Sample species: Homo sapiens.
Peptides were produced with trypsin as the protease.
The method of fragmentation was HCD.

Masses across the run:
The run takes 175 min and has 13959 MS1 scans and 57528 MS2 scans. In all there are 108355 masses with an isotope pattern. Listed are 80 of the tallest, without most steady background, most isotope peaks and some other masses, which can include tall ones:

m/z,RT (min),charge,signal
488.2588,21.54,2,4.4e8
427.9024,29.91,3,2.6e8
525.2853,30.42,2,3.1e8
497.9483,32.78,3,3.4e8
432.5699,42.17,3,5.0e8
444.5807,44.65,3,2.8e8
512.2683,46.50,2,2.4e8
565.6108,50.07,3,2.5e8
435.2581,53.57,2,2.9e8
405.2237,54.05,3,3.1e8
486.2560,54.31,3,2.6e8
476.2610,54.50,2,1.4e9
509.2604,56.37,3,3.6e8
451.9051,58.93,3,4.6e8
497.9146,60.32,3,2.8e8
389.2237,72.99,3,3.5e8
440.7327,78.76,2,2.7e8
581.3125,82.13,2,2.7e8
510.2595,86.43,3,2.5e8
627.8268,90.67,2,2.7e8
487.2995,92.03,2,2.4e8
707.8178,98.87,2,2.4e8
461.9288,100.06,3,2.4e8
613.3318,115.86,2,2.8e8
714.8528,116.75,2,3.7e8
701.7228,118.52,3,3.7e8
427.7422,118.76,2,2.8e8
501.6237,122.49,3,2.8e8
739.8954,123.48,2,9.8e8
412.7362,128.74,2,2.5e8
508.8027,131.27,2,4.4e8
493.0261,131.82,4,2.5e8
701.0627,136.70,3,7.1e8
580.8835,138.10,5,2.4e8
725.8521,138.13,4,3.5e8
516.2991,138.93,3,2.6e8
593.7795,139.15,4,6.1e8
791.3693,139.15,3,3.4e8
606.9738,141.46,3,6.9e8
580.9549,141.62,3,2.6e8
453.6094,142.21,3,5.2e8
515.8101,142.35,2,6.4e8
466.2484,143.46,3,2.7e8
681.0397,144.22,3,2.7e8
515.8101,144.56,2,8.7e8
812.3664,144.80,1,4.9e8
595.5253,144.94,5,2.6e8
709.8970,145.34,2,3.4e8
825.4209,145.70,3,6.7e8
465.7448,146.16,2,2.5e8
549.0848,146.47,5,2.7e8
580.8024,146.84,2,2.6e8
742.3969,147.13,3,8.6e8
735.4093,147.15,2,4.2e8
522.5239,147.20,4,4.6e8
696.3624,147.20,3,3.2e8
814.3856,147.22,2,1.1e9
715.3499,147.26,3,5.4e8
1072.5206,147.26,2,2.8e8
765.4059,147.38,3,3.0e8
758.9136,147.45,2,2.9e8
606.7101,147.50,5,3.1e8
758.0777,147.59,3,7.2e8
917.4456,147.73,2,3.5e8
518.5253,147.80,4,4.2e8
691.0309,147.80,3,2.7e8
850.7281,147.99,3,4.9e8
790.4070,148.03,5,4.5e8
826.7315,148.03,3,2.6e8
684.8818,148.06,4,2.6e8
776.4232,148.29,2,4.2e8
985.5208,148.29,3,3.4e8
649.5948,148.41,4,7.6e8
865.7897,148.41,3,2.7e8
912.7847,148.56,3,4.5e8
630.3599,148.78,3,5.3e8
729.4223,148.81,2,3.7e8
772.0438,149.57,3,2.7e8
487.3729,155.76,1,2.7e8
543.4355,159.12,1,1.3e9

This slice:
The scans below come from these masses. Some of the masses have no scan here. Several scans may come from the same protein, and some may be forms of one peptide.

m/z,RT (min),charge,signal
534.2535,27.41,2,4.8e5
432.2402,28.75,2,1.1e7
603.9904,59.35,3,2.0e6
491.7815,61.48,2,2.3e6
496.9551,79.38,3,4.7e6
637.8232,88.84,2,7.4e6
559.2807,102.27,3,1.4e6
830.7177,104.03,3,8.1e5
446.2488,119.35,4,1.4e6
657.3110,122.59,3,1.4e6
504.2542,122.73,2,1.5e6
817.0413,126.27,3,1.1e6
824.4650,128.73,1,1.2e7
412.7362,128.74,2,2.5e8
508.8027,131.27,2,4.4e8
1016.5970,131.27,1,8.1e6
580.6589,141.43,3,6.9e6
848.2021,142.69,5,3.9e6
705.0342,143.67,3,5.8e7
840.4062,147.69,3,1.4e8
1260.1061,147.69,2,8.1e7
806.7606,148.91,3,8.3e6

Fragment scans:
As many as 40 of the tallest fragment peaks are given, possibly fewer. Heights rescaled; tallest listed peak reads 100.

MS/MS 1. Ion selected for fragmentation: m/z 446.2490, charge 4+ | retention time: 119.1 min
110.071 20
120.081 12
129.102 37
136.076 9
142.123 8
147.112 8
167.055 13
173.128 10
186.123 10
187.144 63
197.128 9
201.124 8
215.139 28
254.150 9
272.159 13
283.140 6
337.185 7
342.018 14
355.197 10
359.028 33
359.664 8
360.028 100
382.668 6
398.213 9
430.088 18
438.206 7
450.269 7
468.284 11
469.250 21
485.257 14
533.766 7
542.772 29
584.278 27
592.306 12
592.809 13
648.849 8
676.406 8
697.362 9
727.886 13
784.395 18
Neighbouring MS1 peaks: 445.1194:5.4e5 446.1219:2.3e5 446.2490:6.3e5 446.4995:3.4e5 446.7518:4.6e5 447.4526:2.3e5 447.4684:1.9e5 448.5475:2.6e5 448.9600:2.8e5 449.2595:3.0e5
Peak annotations:
- y1 +K, 147.112
- y4 +GGH, 398.213
- y5 +A, 469.250
- y6 +N(+0.98), 584.278
- y7 +I, 697.362
- y8 +S, 784.395
- y10(2+) +GK, 485.257
- y11(2+) +D, 542.772
- y12(2+) +V, 592.306
- y13(2+) +L, 648.849
- y15(2+) +SA, 727.886
- b2 +LT, 215.139
- y1-H2O, 129.102
- y11-H2O(2+), 533.766
- b2-H2O, 197.128
- b5-H2O, 468.284
- a2, 187.144
- int. LS-CO, 173.128
- int. GK, 186.123
- int. LS, 201.124
- int. LSA-H2O, 254.150
- int. LSA, 272.159
- immonium H, 110.071
- y12(2+) 13C, 592.809
Interpretation: LTLSALVDGKSIN(+0.98)AGGHK (99%)
Protein: Non-selective voltage-gated ion channel VDAC2 (VDAC2, P45880)

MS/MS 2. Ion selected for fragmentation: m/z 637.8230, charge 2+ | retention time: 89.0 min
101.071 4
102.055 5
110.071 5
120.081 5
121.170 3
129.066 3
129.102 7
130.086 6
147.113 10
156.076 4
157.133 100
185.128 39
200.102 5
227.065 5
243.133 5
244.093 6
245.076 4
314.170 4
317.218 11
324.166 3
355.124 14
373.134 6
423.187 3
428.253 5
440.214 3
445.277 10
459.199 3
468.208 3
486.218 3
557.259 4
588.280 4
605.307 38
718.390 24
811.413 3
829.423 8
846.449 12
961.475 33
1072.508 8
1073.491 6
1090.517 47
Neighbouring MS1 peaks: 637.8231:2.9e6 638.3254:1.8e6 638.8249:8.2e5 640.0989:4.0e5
Peak annotations:
- y1 +K, 147.113
- y3 +GL, 317.218
- y4 +Q, 445.277
- y5 +C(+57.02), 605.307
- y6 +I, 718.390
- y7 +Q, 846.449
- y8 +D, 961.475
- y9 +E, 1090.517
- b2 +AI, 185.128
- b3 +E, 314.170
- b5 +DQ, 557.259
- y1-H2O, 129.102
- y1-NH3, 130.086
- y4-NH3, 428.253
- y5-NH3, 588.280
- y7-NH3, 829.423
- y9-H2O, 1072.508
- y9-NH3, 1073.491
- a2, 157.133
- int. ED-H2O, 227.065
- int. IE, 243.133
- int. DQ, 244.093
- int. ED, 245.076
- int. EDQ-H2O, 355.124
- int. EDQ, 373.134
- int. IC(+57.02)QG, 459.199
- int. IEDQ, 486.218
- immonium Q, 101.071
- immonium E, 102.055
Interpretation: AIEDQIC(+57.02)QGLK (99%)
Protein: Non-selective voltage-gated ion channel VDAC2 (VDAC2, P45880)

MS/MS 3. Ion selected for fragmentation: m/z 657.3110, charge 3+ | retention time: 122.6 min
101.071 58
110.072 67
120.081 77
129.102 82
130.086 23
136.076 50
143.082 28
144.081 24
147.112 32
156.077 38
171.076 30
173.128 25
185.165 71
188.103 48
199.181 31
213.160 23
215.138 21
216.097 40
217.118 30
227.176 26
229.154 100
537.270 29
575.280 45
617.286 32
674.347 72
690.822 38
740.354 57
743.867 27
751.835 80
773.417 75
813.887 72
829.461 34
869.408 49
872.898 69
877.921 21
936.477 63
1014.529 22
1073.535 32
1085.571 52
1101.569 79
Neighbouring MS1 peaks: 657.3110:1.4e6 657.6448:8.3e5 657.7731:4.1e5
Peak annotations:
- y2 +PT, 217.118
- y5 +SRD, 575.280
- y6 +V, 674.347
- y7 +V, 773.417
- y8 +Y, 936.477
- y9 +H, 1073.535
- y9(2+), 537.270
- y10(2+) +C(+57.02), 617.286
- y11(2+) +F, 690.822
- y12(2+) +V, 740.354
- y13(2+) +F, 813.887
- y14(2+) +Q, 877.921
- b2 +NT, 216.097
- y14-NH3(2+), 869.408
- a2, 188.103
- immonium Q, 101.071
- immonium H, 110.072
- immonium F, 120.081
- immonium Y, 136.076
Interpretation: NTQFVFC(+57.02)HYVVSRDPT (99%)
Protein: Sterol 26-hydroxylase, mitochondrial (CYP27A1, Q02318)

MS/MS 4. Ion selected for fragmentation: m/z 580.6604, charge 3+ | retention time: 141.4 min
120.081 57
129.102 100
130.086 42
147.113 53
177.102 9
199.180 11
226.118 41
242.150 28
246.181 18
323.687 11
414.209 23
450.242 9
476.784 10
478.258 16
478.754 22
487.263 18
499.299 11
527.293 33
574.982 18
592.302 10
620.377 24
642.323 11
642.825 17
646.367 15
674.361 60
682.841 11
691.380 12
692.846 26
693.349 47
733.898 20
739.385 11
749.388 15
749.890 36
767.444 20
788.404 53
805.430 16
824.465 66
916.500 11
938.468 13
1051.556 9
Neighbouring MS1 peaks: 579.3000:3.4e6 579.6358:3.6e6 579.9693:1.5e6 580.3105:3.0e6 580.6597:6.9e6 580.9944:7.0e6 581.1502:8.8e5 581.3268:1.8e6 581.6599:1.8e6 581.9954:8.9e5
Peak annotations:
- y1 +K, 147.113
- y2 +V, 246.181
- y6, 620.377
- y7 +F, 767.444
- y8 +G, 824.465
- y9(2+) +K, 476.784
- b4, 414.209
- b5 +I, 527.293
- b6 +F, 674.361
- b7 +N, 788.404
- b8 +K, 916.500
- b9(2+) +G, 487.263
- y1-H2O, 129.102
- y1-NH3, 130.086
- b8-NH3(2+), 450.242
- b9-H2O(2+), 478.258
- b9-NH3(2+), 478.754
- b13-NH3(2+), 682.841
- b14-NH3(2+), 739.385
- a5, 499.299
- a6, 646.367
- precursor-NH3(3+), 574.982
- immonium F, 120.081
Interpretation: AARDIFNKGFGFGLVK (90%)
Protein: Non-selective voltage-gated ion channel VDAC2 (VDAC2, P45880)

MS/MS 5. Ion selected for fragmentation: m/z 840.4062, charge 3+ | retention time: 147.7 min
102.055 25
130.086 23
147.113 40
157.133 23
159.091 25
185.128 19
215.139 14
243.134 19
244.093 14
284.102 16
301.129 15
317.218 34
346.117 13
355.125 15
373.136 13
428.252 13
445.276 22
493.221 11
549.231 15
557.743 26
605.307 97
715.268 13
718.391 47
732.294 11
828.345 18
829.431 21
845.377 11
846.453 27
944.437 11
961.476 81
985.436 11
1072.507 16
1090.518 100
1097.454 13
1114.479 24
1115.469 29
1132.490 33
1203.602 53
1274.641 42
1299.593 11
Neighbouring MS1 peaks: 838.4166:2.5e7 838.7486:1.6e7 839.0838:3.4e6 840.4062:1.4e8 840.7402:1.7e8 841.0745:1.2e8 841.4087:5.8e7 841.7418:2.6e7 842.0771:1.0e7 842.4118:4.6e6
Against scan 2, the neutral mass is about 1244.57 Da heavier. Recurring here: scan 2's y1, y3, y4, y5, y6, y7, y8 and y9.
Peak annotations:
- y1 +K, 147.113
- y3 +GL, 317.218
- y4 +Q, 445.276
- y5 +C(+57.02), 605.307
- y6 +I, 718.391
- y7 +Q, 846.453
- y8 +D, 961.476
- y9 +E, 1090.518
- y10 +I, 1203.602
- y11 +A, 1274.641
- b2 +WN, 301.129
- b6, 732.294
- b7 +L, 845.377
- b10 +GTE, 1132.490
- y1-NH3, 130.086
- y4-NH3, 428.252
- y7-NH3, 829.431
- y9-H2O, 1072.507
- b2-NH3, 284.102
- b6-NH3, 715.268
- b7-NH3, 828.345
- b9-H2O, 985.436
- b10-H2O, 1114.479
- b10-NH3, 1115.469
- b12-NH3, 1299.593
- int. IA-CO, 157.133
- int. IA, 185.128
- int. TL, 215.139
- int. EI, 243.134
- int. DQ, 244.093
- int. C(+57.02)QG, 346.117
- int. EDQ-H2O, 355.125
- int. EDQ, 373.136
- immonium E, 102.055
- immonium W, 159.091
Interpretation: WNTDNTLGTEIAIEDQIC(+57.02)QGLK (99%)
Protein: Non-selective voltage-gated ion channel VDAC2 (VDAC2, P45880)

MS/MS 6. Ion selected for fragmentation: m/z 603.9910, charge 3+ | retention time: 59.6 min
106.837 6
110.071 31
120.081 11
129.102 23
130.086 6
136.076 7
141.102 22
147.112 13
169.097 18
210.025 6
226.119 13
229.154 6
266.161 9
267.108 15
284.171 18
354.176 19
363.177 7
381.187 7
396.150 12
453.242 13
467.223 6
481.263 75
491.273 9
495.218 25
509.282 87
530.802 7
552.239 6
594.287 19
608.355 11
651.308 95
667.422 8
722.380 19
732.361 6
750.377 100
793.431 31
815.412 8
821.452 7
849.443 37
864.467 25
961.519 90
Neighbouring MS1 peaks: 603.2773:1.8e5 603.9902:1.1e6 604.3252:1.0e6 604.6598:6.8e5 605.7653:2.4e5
Peak annotations:
- y1 +K, 147.112
- y2 +H, 284.171
- y4 +PQ, 509.282
- y5 +V, 608.355
- y7 +GQ, 793.431
- y8 +A, 864.467
- y9 +P, 961.519
- y9(2+), 481.263
- y10(2+) +V, 530.802
- b2 +HE, 267.108
- b3 +E, 396.150
- b4 +V, 495.218
- b5 +V, 594.287
- b6 +G, 651.308
- b7 +V, 750.377
- b8 +V, 849.443
- y1-H2O, 129.102
- y1-NH3, 130.086
- y2-H2O, 266.161
- y4-H2O, 491.273
- b7-H2O, 732.361
- a4, 467.223
- a7, 722.380
- a8, 821.452
- int. PA-CO, 141.102
- int. PA, 169.097
- int. PQ, 226.119
- int. PAGQ, 354.176
- int. PQH, 363.177
- int. QVPQ, 453.242
- immonium H, 110.071
Interpretation: HEEVVGVVPAGQVPQHK (99%)
Protein: Sterol 26-hydroxylase, mitochondrial (CYP27A1, Q02318)

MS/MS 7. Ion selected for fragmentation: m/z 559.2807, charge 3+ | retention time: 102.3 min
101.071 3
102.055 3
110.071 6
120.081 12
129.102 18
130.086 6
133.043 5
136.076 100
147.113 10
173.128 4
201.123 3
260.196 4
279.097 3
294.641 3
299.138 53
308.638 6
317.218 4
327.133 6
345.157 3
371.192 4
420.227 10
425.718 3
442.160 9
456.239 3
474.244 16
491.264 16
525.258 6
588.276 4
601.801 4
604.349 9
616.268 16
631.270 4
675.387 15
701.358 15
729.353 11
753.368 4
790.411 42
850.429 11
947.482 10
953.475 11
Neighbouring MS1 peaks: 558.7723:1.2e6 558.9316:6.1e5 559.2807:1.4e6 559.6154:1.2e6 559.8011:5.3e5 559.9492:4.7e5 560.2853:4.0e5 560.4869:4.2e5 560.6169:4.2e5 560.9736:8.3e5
Peak annotations:
- y1 +K, 147.113
- y3 +LG, 317.218
- y8, 850.429
- y8(2+), 425.718
- y9 +P, 947.482
- y9(2+), 474.244
- b4, 456.239
- b5 +C(+57.02), 616.268
- b5(2+), 308.638
- b6 +I, 729.353
- y1-H2O, 129.102
- y1-NH3, 130.086
- y11-H2O(2+), 601.801
- a5, 588.276
- a6, 701.358
- int. PPSYAD, 631.270
- immonium C(cam), 133.043
- immonium Y, 136.076
Interpretation: ARPMC(+57.02)IPPSYADLGK (99%)
Protein: Non-selective voltage-gated ion channel VDAC2 (VDAC2, P45880)

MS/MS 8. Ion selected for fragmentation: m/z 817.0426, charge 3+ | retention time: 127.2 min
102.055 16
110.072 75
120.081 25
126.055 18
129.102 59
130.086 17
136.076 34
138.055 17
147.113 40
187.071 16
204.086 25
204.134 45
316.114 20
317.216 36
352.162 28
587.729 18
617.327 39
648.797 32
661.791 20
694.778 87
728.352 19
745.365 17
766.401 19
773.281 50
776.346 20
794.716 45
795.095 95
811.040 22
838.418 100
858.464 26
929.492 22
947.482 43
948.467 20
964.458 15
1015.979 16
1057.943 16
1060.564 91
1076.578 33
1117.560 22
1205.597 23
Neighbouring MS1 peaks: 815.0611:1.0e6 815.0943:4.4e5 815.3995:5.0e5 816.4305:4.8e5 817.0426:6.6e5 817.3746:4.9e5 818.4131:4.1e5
Peak annotations:
- y1 +K, 147.113
- y2 +G, 204.134
- y3 +L, 317.216
- y9, 947.482
- y10 +I, 1060.564
- b12(2+), 694.778
- y1-H2O, 129.102
- y1-NH3, 130.086
- b19-NH3(2+), 1057.943
- immonium H, 110.072
- immonium Y, 136.076
Interpretation: ATHGQ(+0.98)TC(+57.02)ARPM(+15.99)C(+57.02)IPPSYADLGK picked at isotope +1 (60%)
Protein: Non-selective voltage-gated ion channel VDAC2 (VDAC2, P45880), if the peptide is right

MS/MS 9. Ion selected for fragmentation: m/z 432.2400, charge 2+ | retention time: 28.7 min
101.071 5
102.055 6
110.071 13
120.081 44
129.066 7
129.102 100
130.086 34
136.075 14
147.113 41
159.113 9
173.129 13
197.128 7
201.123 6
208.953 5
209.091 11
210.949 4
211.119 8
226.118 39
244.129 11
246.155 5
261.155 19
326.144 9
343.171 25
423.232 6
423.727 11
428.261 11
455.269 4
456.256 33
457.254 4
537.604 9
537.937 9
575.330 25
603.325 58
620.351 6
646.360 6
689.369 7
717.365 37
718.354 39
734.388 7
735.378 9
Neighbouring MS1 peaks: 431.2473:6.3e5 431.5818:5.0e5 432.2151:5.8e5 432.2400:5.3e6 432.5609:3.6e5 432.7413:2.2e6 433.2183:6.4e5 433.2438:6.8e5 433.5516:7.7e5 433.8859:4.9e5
Peak annotations:
- y1 +K, 147.113
- y2 +N, 261.155
- b3 +ARD, 343.171
- b4 +I, 456.256
- b5 +F, 603.325
- b6 +N, 717.365
- y1-H2O, 129.102
- y1-NH3, 130.086
- y2-NH3, 244.129
- b2-NH3, 211.119
- b3-NH3, 326.144
- a4, 428.261
- a5, 575.330
- a6, 689.369
- precursor-H2O(2+), 423.232
- precursor-NH3(2+), 423.727
- immonium F, 120.081
Interpretation: ARDIFNK (95%)
Protein: Non-selective voltage-gated ion channel VDAC2 (VDAC2, P45880)

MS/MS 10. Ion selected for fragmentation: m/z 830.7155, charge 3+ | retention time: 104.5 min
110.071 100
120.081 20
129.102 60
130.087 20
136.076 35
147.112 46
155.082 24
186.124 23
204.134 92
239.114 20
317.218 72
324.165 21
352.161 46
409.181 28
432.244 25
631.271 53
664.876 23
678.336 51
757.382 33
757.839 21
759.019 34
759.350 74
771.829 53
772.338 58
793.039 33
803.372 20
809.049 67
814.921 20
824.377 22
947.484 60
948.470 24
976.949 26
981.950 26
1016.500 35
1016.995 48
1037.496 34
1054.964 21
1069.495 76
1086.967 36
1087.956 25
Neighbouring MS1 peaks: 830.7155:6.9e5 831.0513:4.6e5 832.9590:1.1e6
Peak annotations:
- y1 +K, 147.112
- y2 +G, 204.134
- y3 +L, 317.218
- y4 +D, 432.244
- y9, 947.484
- y17(2+), 976.949
- y19(2+) +GQ, 1069.495
- y20(3+) +H, 759.019
- b13(2+), 772.338
- y1-H2O, 129.102
- y1-NH3, 130.087
- y2-H2O, 186.124
- y19-CH4SO(2+), 1037.496
- int. PPSYAD, 631.271
- immonium H, 110.071
- immonium Y, 136.076
- y20(3+) 13C, 759.350
Interpretation: (+43.01)-ATHGQTC(+57.02)ARPM(+15.99)C(+57.02)IPPSYADLGK (25%); else (+43.01)-ATHGQTC(+57.02)ARP(+15.99)MC(+57.02)IPPSYADLGK (5%)
The doubt is over which residue is modified.
Protein: Non-selective voltage-gated ion channel VDAC2 (VDAC2, P45880), if the peptide is right

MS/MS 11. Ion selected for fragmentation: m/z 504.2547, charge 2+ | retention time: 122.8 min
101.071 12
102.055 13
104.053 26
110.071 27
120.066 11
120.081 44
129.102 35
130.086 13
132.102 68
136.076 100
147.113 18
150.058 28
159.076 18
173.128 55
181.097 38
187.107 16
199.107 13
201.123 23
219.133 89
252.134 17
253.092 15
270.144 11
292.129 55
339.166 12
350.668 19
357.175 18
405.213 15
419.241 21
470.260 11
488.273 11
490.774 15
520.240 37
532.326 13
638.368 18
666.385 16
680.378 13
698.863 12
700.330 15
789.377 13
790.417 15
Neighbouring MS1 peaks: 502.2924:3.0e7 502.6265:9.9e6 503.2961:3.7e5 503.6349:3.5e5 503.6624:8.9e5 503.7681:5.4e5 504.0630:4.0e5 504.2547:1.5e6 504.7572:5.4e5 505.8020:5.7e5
Peak annotations:
- y1 +I, 132.102
- y2 +S, 219.133
- y5 +PTA, 488.273
- b2 +YQ, 292.129
- b3 +L, 405.213
- b4 +D, 520.240
- b7 +PTA, 789.377
- y2-H2O, 201.123
- y5-H2O, 470.260
- b6-H2O, 700.330
- int. AS, 159.076
- int. PT-H2O, 181.097
- int. PT, 199.107
- int. PTA-H2O, 252.134
- int. PTA, 270.144
- int. QLD, 357.175
- immonium Q, 101.071
- immonium Y, 136.076
Interpretation: YQLDPTASI (99%)
Protein: Non-selective voltage-gated ion channel VDAC2 (VDAC2, P45880)

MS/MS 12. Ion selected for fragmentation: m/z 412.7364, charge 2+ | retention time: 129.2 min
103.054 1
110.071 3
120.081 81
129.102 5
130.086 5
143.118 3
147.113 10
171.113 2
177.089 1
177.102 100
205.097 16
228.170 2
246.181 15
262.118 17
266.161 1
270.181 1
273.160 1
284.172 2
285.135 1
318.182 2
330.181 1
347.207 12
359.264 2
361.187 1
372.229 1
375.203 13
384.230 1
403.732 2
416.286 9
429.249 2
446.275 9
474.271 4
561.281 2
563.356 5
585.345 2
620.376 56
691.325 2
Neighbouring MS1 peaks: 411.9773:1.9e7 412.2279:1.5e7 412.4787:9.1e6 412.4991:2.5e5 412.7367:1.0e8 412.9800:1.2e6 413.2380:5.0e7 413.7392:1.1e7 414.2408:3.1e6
Relative to scan 4, this peptide measures about 915.50 Da lighter. The peaks in common include that scan's y1, y2 and y6.
Peak annotations:
- y1 +K, 147.113
- y2 +V, 246.181
- y3 +L, 359.264
- y4 +G, 416.286
- y5 +F, 563.356
- y6 +G, 620.376
- y7(2+) +F, 384.230
- b2 +GF, 205.097
- b3 +G, 262.118
- y1-H2O, 129.102
- y1-NH3, 130.086
- y2-H2O, 228.170
- b6-H2O, 561.281
- a2, 177.102
- precursor-H2O(2+), 403.732
- int. GL-CO, 143.118
- int. GL, 171.113
- int. GLV, 270.181
- int. FGL, 318.182
- int. GFGL, 375.203
- immonium F, 120.081
Interpretation: GFGFGLVK (99%)
Protein: Non-selective voltage-gated ion channel VDAC2 (VDAC2, P45880)

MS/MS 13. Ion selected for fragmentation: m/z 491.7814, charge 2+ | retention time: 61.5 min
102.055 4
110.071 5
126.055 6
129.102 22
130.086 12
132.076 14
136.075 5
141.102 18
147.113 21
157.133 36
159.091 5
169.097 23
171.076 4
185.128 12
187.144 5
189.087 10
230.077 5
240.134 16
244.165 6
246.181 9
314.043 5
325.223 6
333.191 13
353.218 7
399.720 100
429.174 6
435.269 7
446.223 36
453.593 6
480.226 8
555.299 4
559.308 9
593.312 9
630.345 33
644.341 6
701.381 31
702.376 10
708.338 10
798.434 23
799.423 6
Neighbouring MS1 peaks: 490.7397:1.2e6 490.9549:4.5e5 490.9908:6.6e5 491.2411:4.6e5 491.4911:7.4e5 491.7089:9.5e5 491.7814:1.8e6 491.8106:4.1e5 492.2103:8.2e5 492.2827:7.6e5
Peak annotations:
- y1 +K, 147.113
- y4 +PSD, 446.223
- y5 +L, 559.308
- y6 +A, 630.345
- y7 +A, 701.381
- y8 +P, 798.434
- y8(2+), 399.720
- b2 +AI, 185.128
- b4 +PA, 353.218
- y1-H2O, 129.102
- y1-NH3, 130.086
- a2, 157.133
- a4, 325.223
- int. PA-CO, 141.102
- int. PA, 169.097
- int. PAA, 240.134
Interpretation: AIPAALPSDK (99%)
Protein: Sterol 26-hydroxylase, mitochondrial (CYP27A1, Q02318)

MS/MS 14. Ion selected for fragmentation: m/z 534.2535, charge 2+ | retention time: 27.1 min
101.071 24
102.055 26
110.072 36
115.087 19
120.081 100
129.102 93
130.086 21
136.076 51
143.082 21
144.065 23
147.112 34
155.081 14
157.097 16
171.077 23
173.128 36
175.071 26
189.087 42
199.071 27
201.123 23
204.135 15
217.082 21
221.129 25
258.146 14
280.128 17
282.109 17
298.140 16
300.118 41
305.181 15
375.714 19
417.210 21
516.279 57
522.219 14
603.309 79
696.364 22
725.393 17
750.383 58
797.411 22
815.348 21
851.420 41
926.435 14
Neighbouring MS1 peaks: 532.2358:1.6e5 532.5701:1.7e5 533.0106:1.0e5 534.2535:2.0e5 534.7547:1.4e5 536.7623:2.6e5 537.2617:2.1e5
Peak annotations:
- y1 +K, 147.112
- y2 +G, 204.135
- y3 +T, 305.181
- y5 +PN, 516.279
- y6 +S, 603.309
- y7 +F, 750.383
- y8 +T, 851.420
- b2 +DT, 217.082
- y1-H2O, 129.102
- y1-NH3, 130.086
- y8-H2O(2+), 417.210
- b2-H2O, 199.071
- b3-H2O, 300.118
- a2, 189.087
- immonium F, 120.081
Interpretation: DTTFSPNTGK (99%)
Protein: Non-selective voltage-gated ion channel VDAC2 (VDAC2, P45880)

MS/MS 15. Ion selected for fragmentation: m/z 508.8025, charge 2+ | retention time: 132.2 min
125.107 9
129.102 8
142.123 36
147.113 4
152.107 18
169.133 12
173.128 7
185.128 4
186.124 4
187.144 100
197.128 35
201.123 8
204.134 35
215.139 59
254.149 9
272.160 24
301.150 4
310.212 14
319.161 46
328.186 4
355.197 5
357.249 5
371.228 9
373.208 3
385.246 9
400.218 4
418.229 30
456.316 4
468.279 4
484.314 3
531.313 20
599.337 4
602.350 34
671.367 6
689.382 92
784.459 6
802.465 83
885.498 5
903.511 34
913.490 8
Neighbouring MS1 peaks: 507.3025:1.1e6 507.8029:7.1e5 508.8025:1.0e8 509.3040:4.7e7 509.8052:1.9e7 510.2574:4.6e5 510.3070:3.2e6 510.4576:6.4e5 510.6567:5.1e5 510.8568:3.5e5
Peak annotations:
- y1 +K, 147.113
- y2 +G, 204.134
- y3 +D, 319.161
- y4 +V, 418.229
- y5 +L, 531.313
- y6 +A, 602.350
- y7 +S, 689.382
- y8 +L, 802.465
- y9 +T, 903.511
- b2 +LT, 215.139
- y1-H2O, 129.102
- y2-H2O, 186.124
- y3-H2O, 301.150
- y4-H2O, 400.218
- y7-H2O, 671.367
- y8-H2O, 784.459
- y9-H2O, 885.498
- b2-H2O, 197.128
- b3-H2O, 310.212
- b5-H2O, 468.279
- a2, 187.144
- int. LS-CO, 173.128
- int. AL, 185.128
- int. LS, 201.123
- int. LSA-H2O, 254.149
- int. LSA, 272.160
- int. LVD, 328.186
- int. SALV, 371.228
- int. TLSA, 373.208
- int. LSAL, 385.246
Interpretation: LTLSALVDGK (99%)
Protein: Non-selective voltage-gated ion channel VDAC2 (VDAC2, P45880)

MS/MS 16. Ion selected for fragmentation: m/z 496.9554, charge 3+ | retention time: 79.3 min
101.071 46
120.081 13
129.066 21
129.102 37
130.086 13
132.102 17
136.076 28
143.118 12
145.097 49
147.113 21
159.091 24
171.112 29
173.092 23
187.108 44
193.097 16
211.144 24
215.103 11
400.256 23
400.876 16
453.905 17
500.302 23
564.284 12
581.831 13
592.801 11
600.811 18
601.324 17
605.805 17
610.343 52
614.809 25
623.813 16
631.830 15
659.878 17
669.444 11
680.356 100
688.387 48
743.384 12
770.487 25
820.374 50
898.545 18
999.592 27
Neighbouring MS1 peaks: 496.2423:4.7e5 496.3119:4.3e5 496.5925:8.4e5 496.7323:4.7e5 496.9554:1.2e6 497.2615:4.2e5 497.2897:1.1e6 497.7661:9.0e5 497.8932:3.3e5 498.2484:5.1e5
Peak annotations:
- y1 +K, 147.113
- y4 +PGV, 400.256
- y6 +LR, 669.444
- y7 +T, 770.487
- y8 +Q, 898.545
- y9 +T, 999.592
- y9(2+), 500.302
- y10(2+) +Y, 581.831
- y11(2+) +G, 610.343
- y12(2+) +V, 659.878
- y13(2+) +G, 688.387
- b2 +IG, 171.112
- y1-H2O, 129.102
- y1-NH3, 130.086
- a2, 143.118
- immonium Q, 101.071
- immonium Y, 136.076
Interpretation: IGVGYTQTLRPGVK (99%)
Protein: Non-selective voltage-gated ion channel VDAC2 (VDAC2, P45880)

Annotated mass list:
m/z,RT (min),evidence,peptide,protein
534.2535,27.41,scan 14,DTTFSPNTGK,VDAC2
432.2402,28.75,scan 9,ARDIFNK,VDAC2
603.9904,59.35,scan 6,HEEVVGVVPAGQVPQHK,CYP27A1
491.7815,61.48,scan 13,AIPAALPSDK,CYP27A1
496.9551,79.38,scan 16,IGVGYTQTLRPGVK,VDAC2
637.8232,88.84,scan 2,AIEDQIC(+57.02)QGLK,VDAC2
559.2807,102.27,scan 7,ARPMC(+57.02)IPPSYADLGK,VDAC2
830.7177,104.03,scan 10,(+43.01)-ATHGQTC(+57.02)ARPM(+15.99)C(+57.02)IPPSYADLGK (only a guess),"VDAC2, if the peptide is right"
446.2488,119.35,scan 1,LTLSALVDGKSIN(+0.98)AGGHK,VDAC2
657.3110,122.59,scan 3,NTQFVFC(+57.02)HYVVSRDPT,CYP27A1
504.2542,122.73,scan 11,YQLDPTASI,VDAC2
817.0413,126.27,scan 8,ATHGQ(+0.98)TC(+57.02)ARPM(+15.99)C(+57.02)IPPSYADLGK picked at isotope +1 (uncertain),"VDAC2, if the peptide is right"
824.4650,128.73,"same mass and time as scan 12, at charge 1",GFGFGLVK,VDAC2
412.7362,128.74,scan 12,GFGFGLVK,VDAC2
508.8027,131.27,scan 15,LTLSALVDGK,VDAC2
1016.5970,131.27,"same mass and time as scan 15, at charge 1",LTLSALVDGK,VDAC2
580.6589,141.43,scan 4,AARDIFNKGFGFGLVK,VDAC2
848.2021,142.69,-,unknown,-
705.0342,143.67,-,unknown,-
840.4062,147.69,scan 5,WNTDNTLGTEIAIEDQIC(+57.02)QGLK,VDAC2
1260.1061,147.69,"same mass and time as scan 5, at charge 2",WNTDNTLGTEIAIEDQIC(+57.02)QGLK,VDAC2
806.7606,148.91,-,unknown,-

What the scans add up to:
- Scans 1, 2, 4, 5, 7, 9, 11, 12, 14, 15 and 16: 11 peptides of Non-selective voltage-gated ion channel VDAC2 (VDAC2, P45880). These scans cover residues 9-39, 86-107, 111-120, 236-244 and 254-285 of its 294 residues. Scans 8 and 10 may belong here too.
- Scans 3, 6 and 13: 3 peptides of Sterol 26-hydroxylase, mitochondrial (CYP27A1, Q02318). These scans cover residues 30-39, 362-378 and 421-436 of its 531 residues.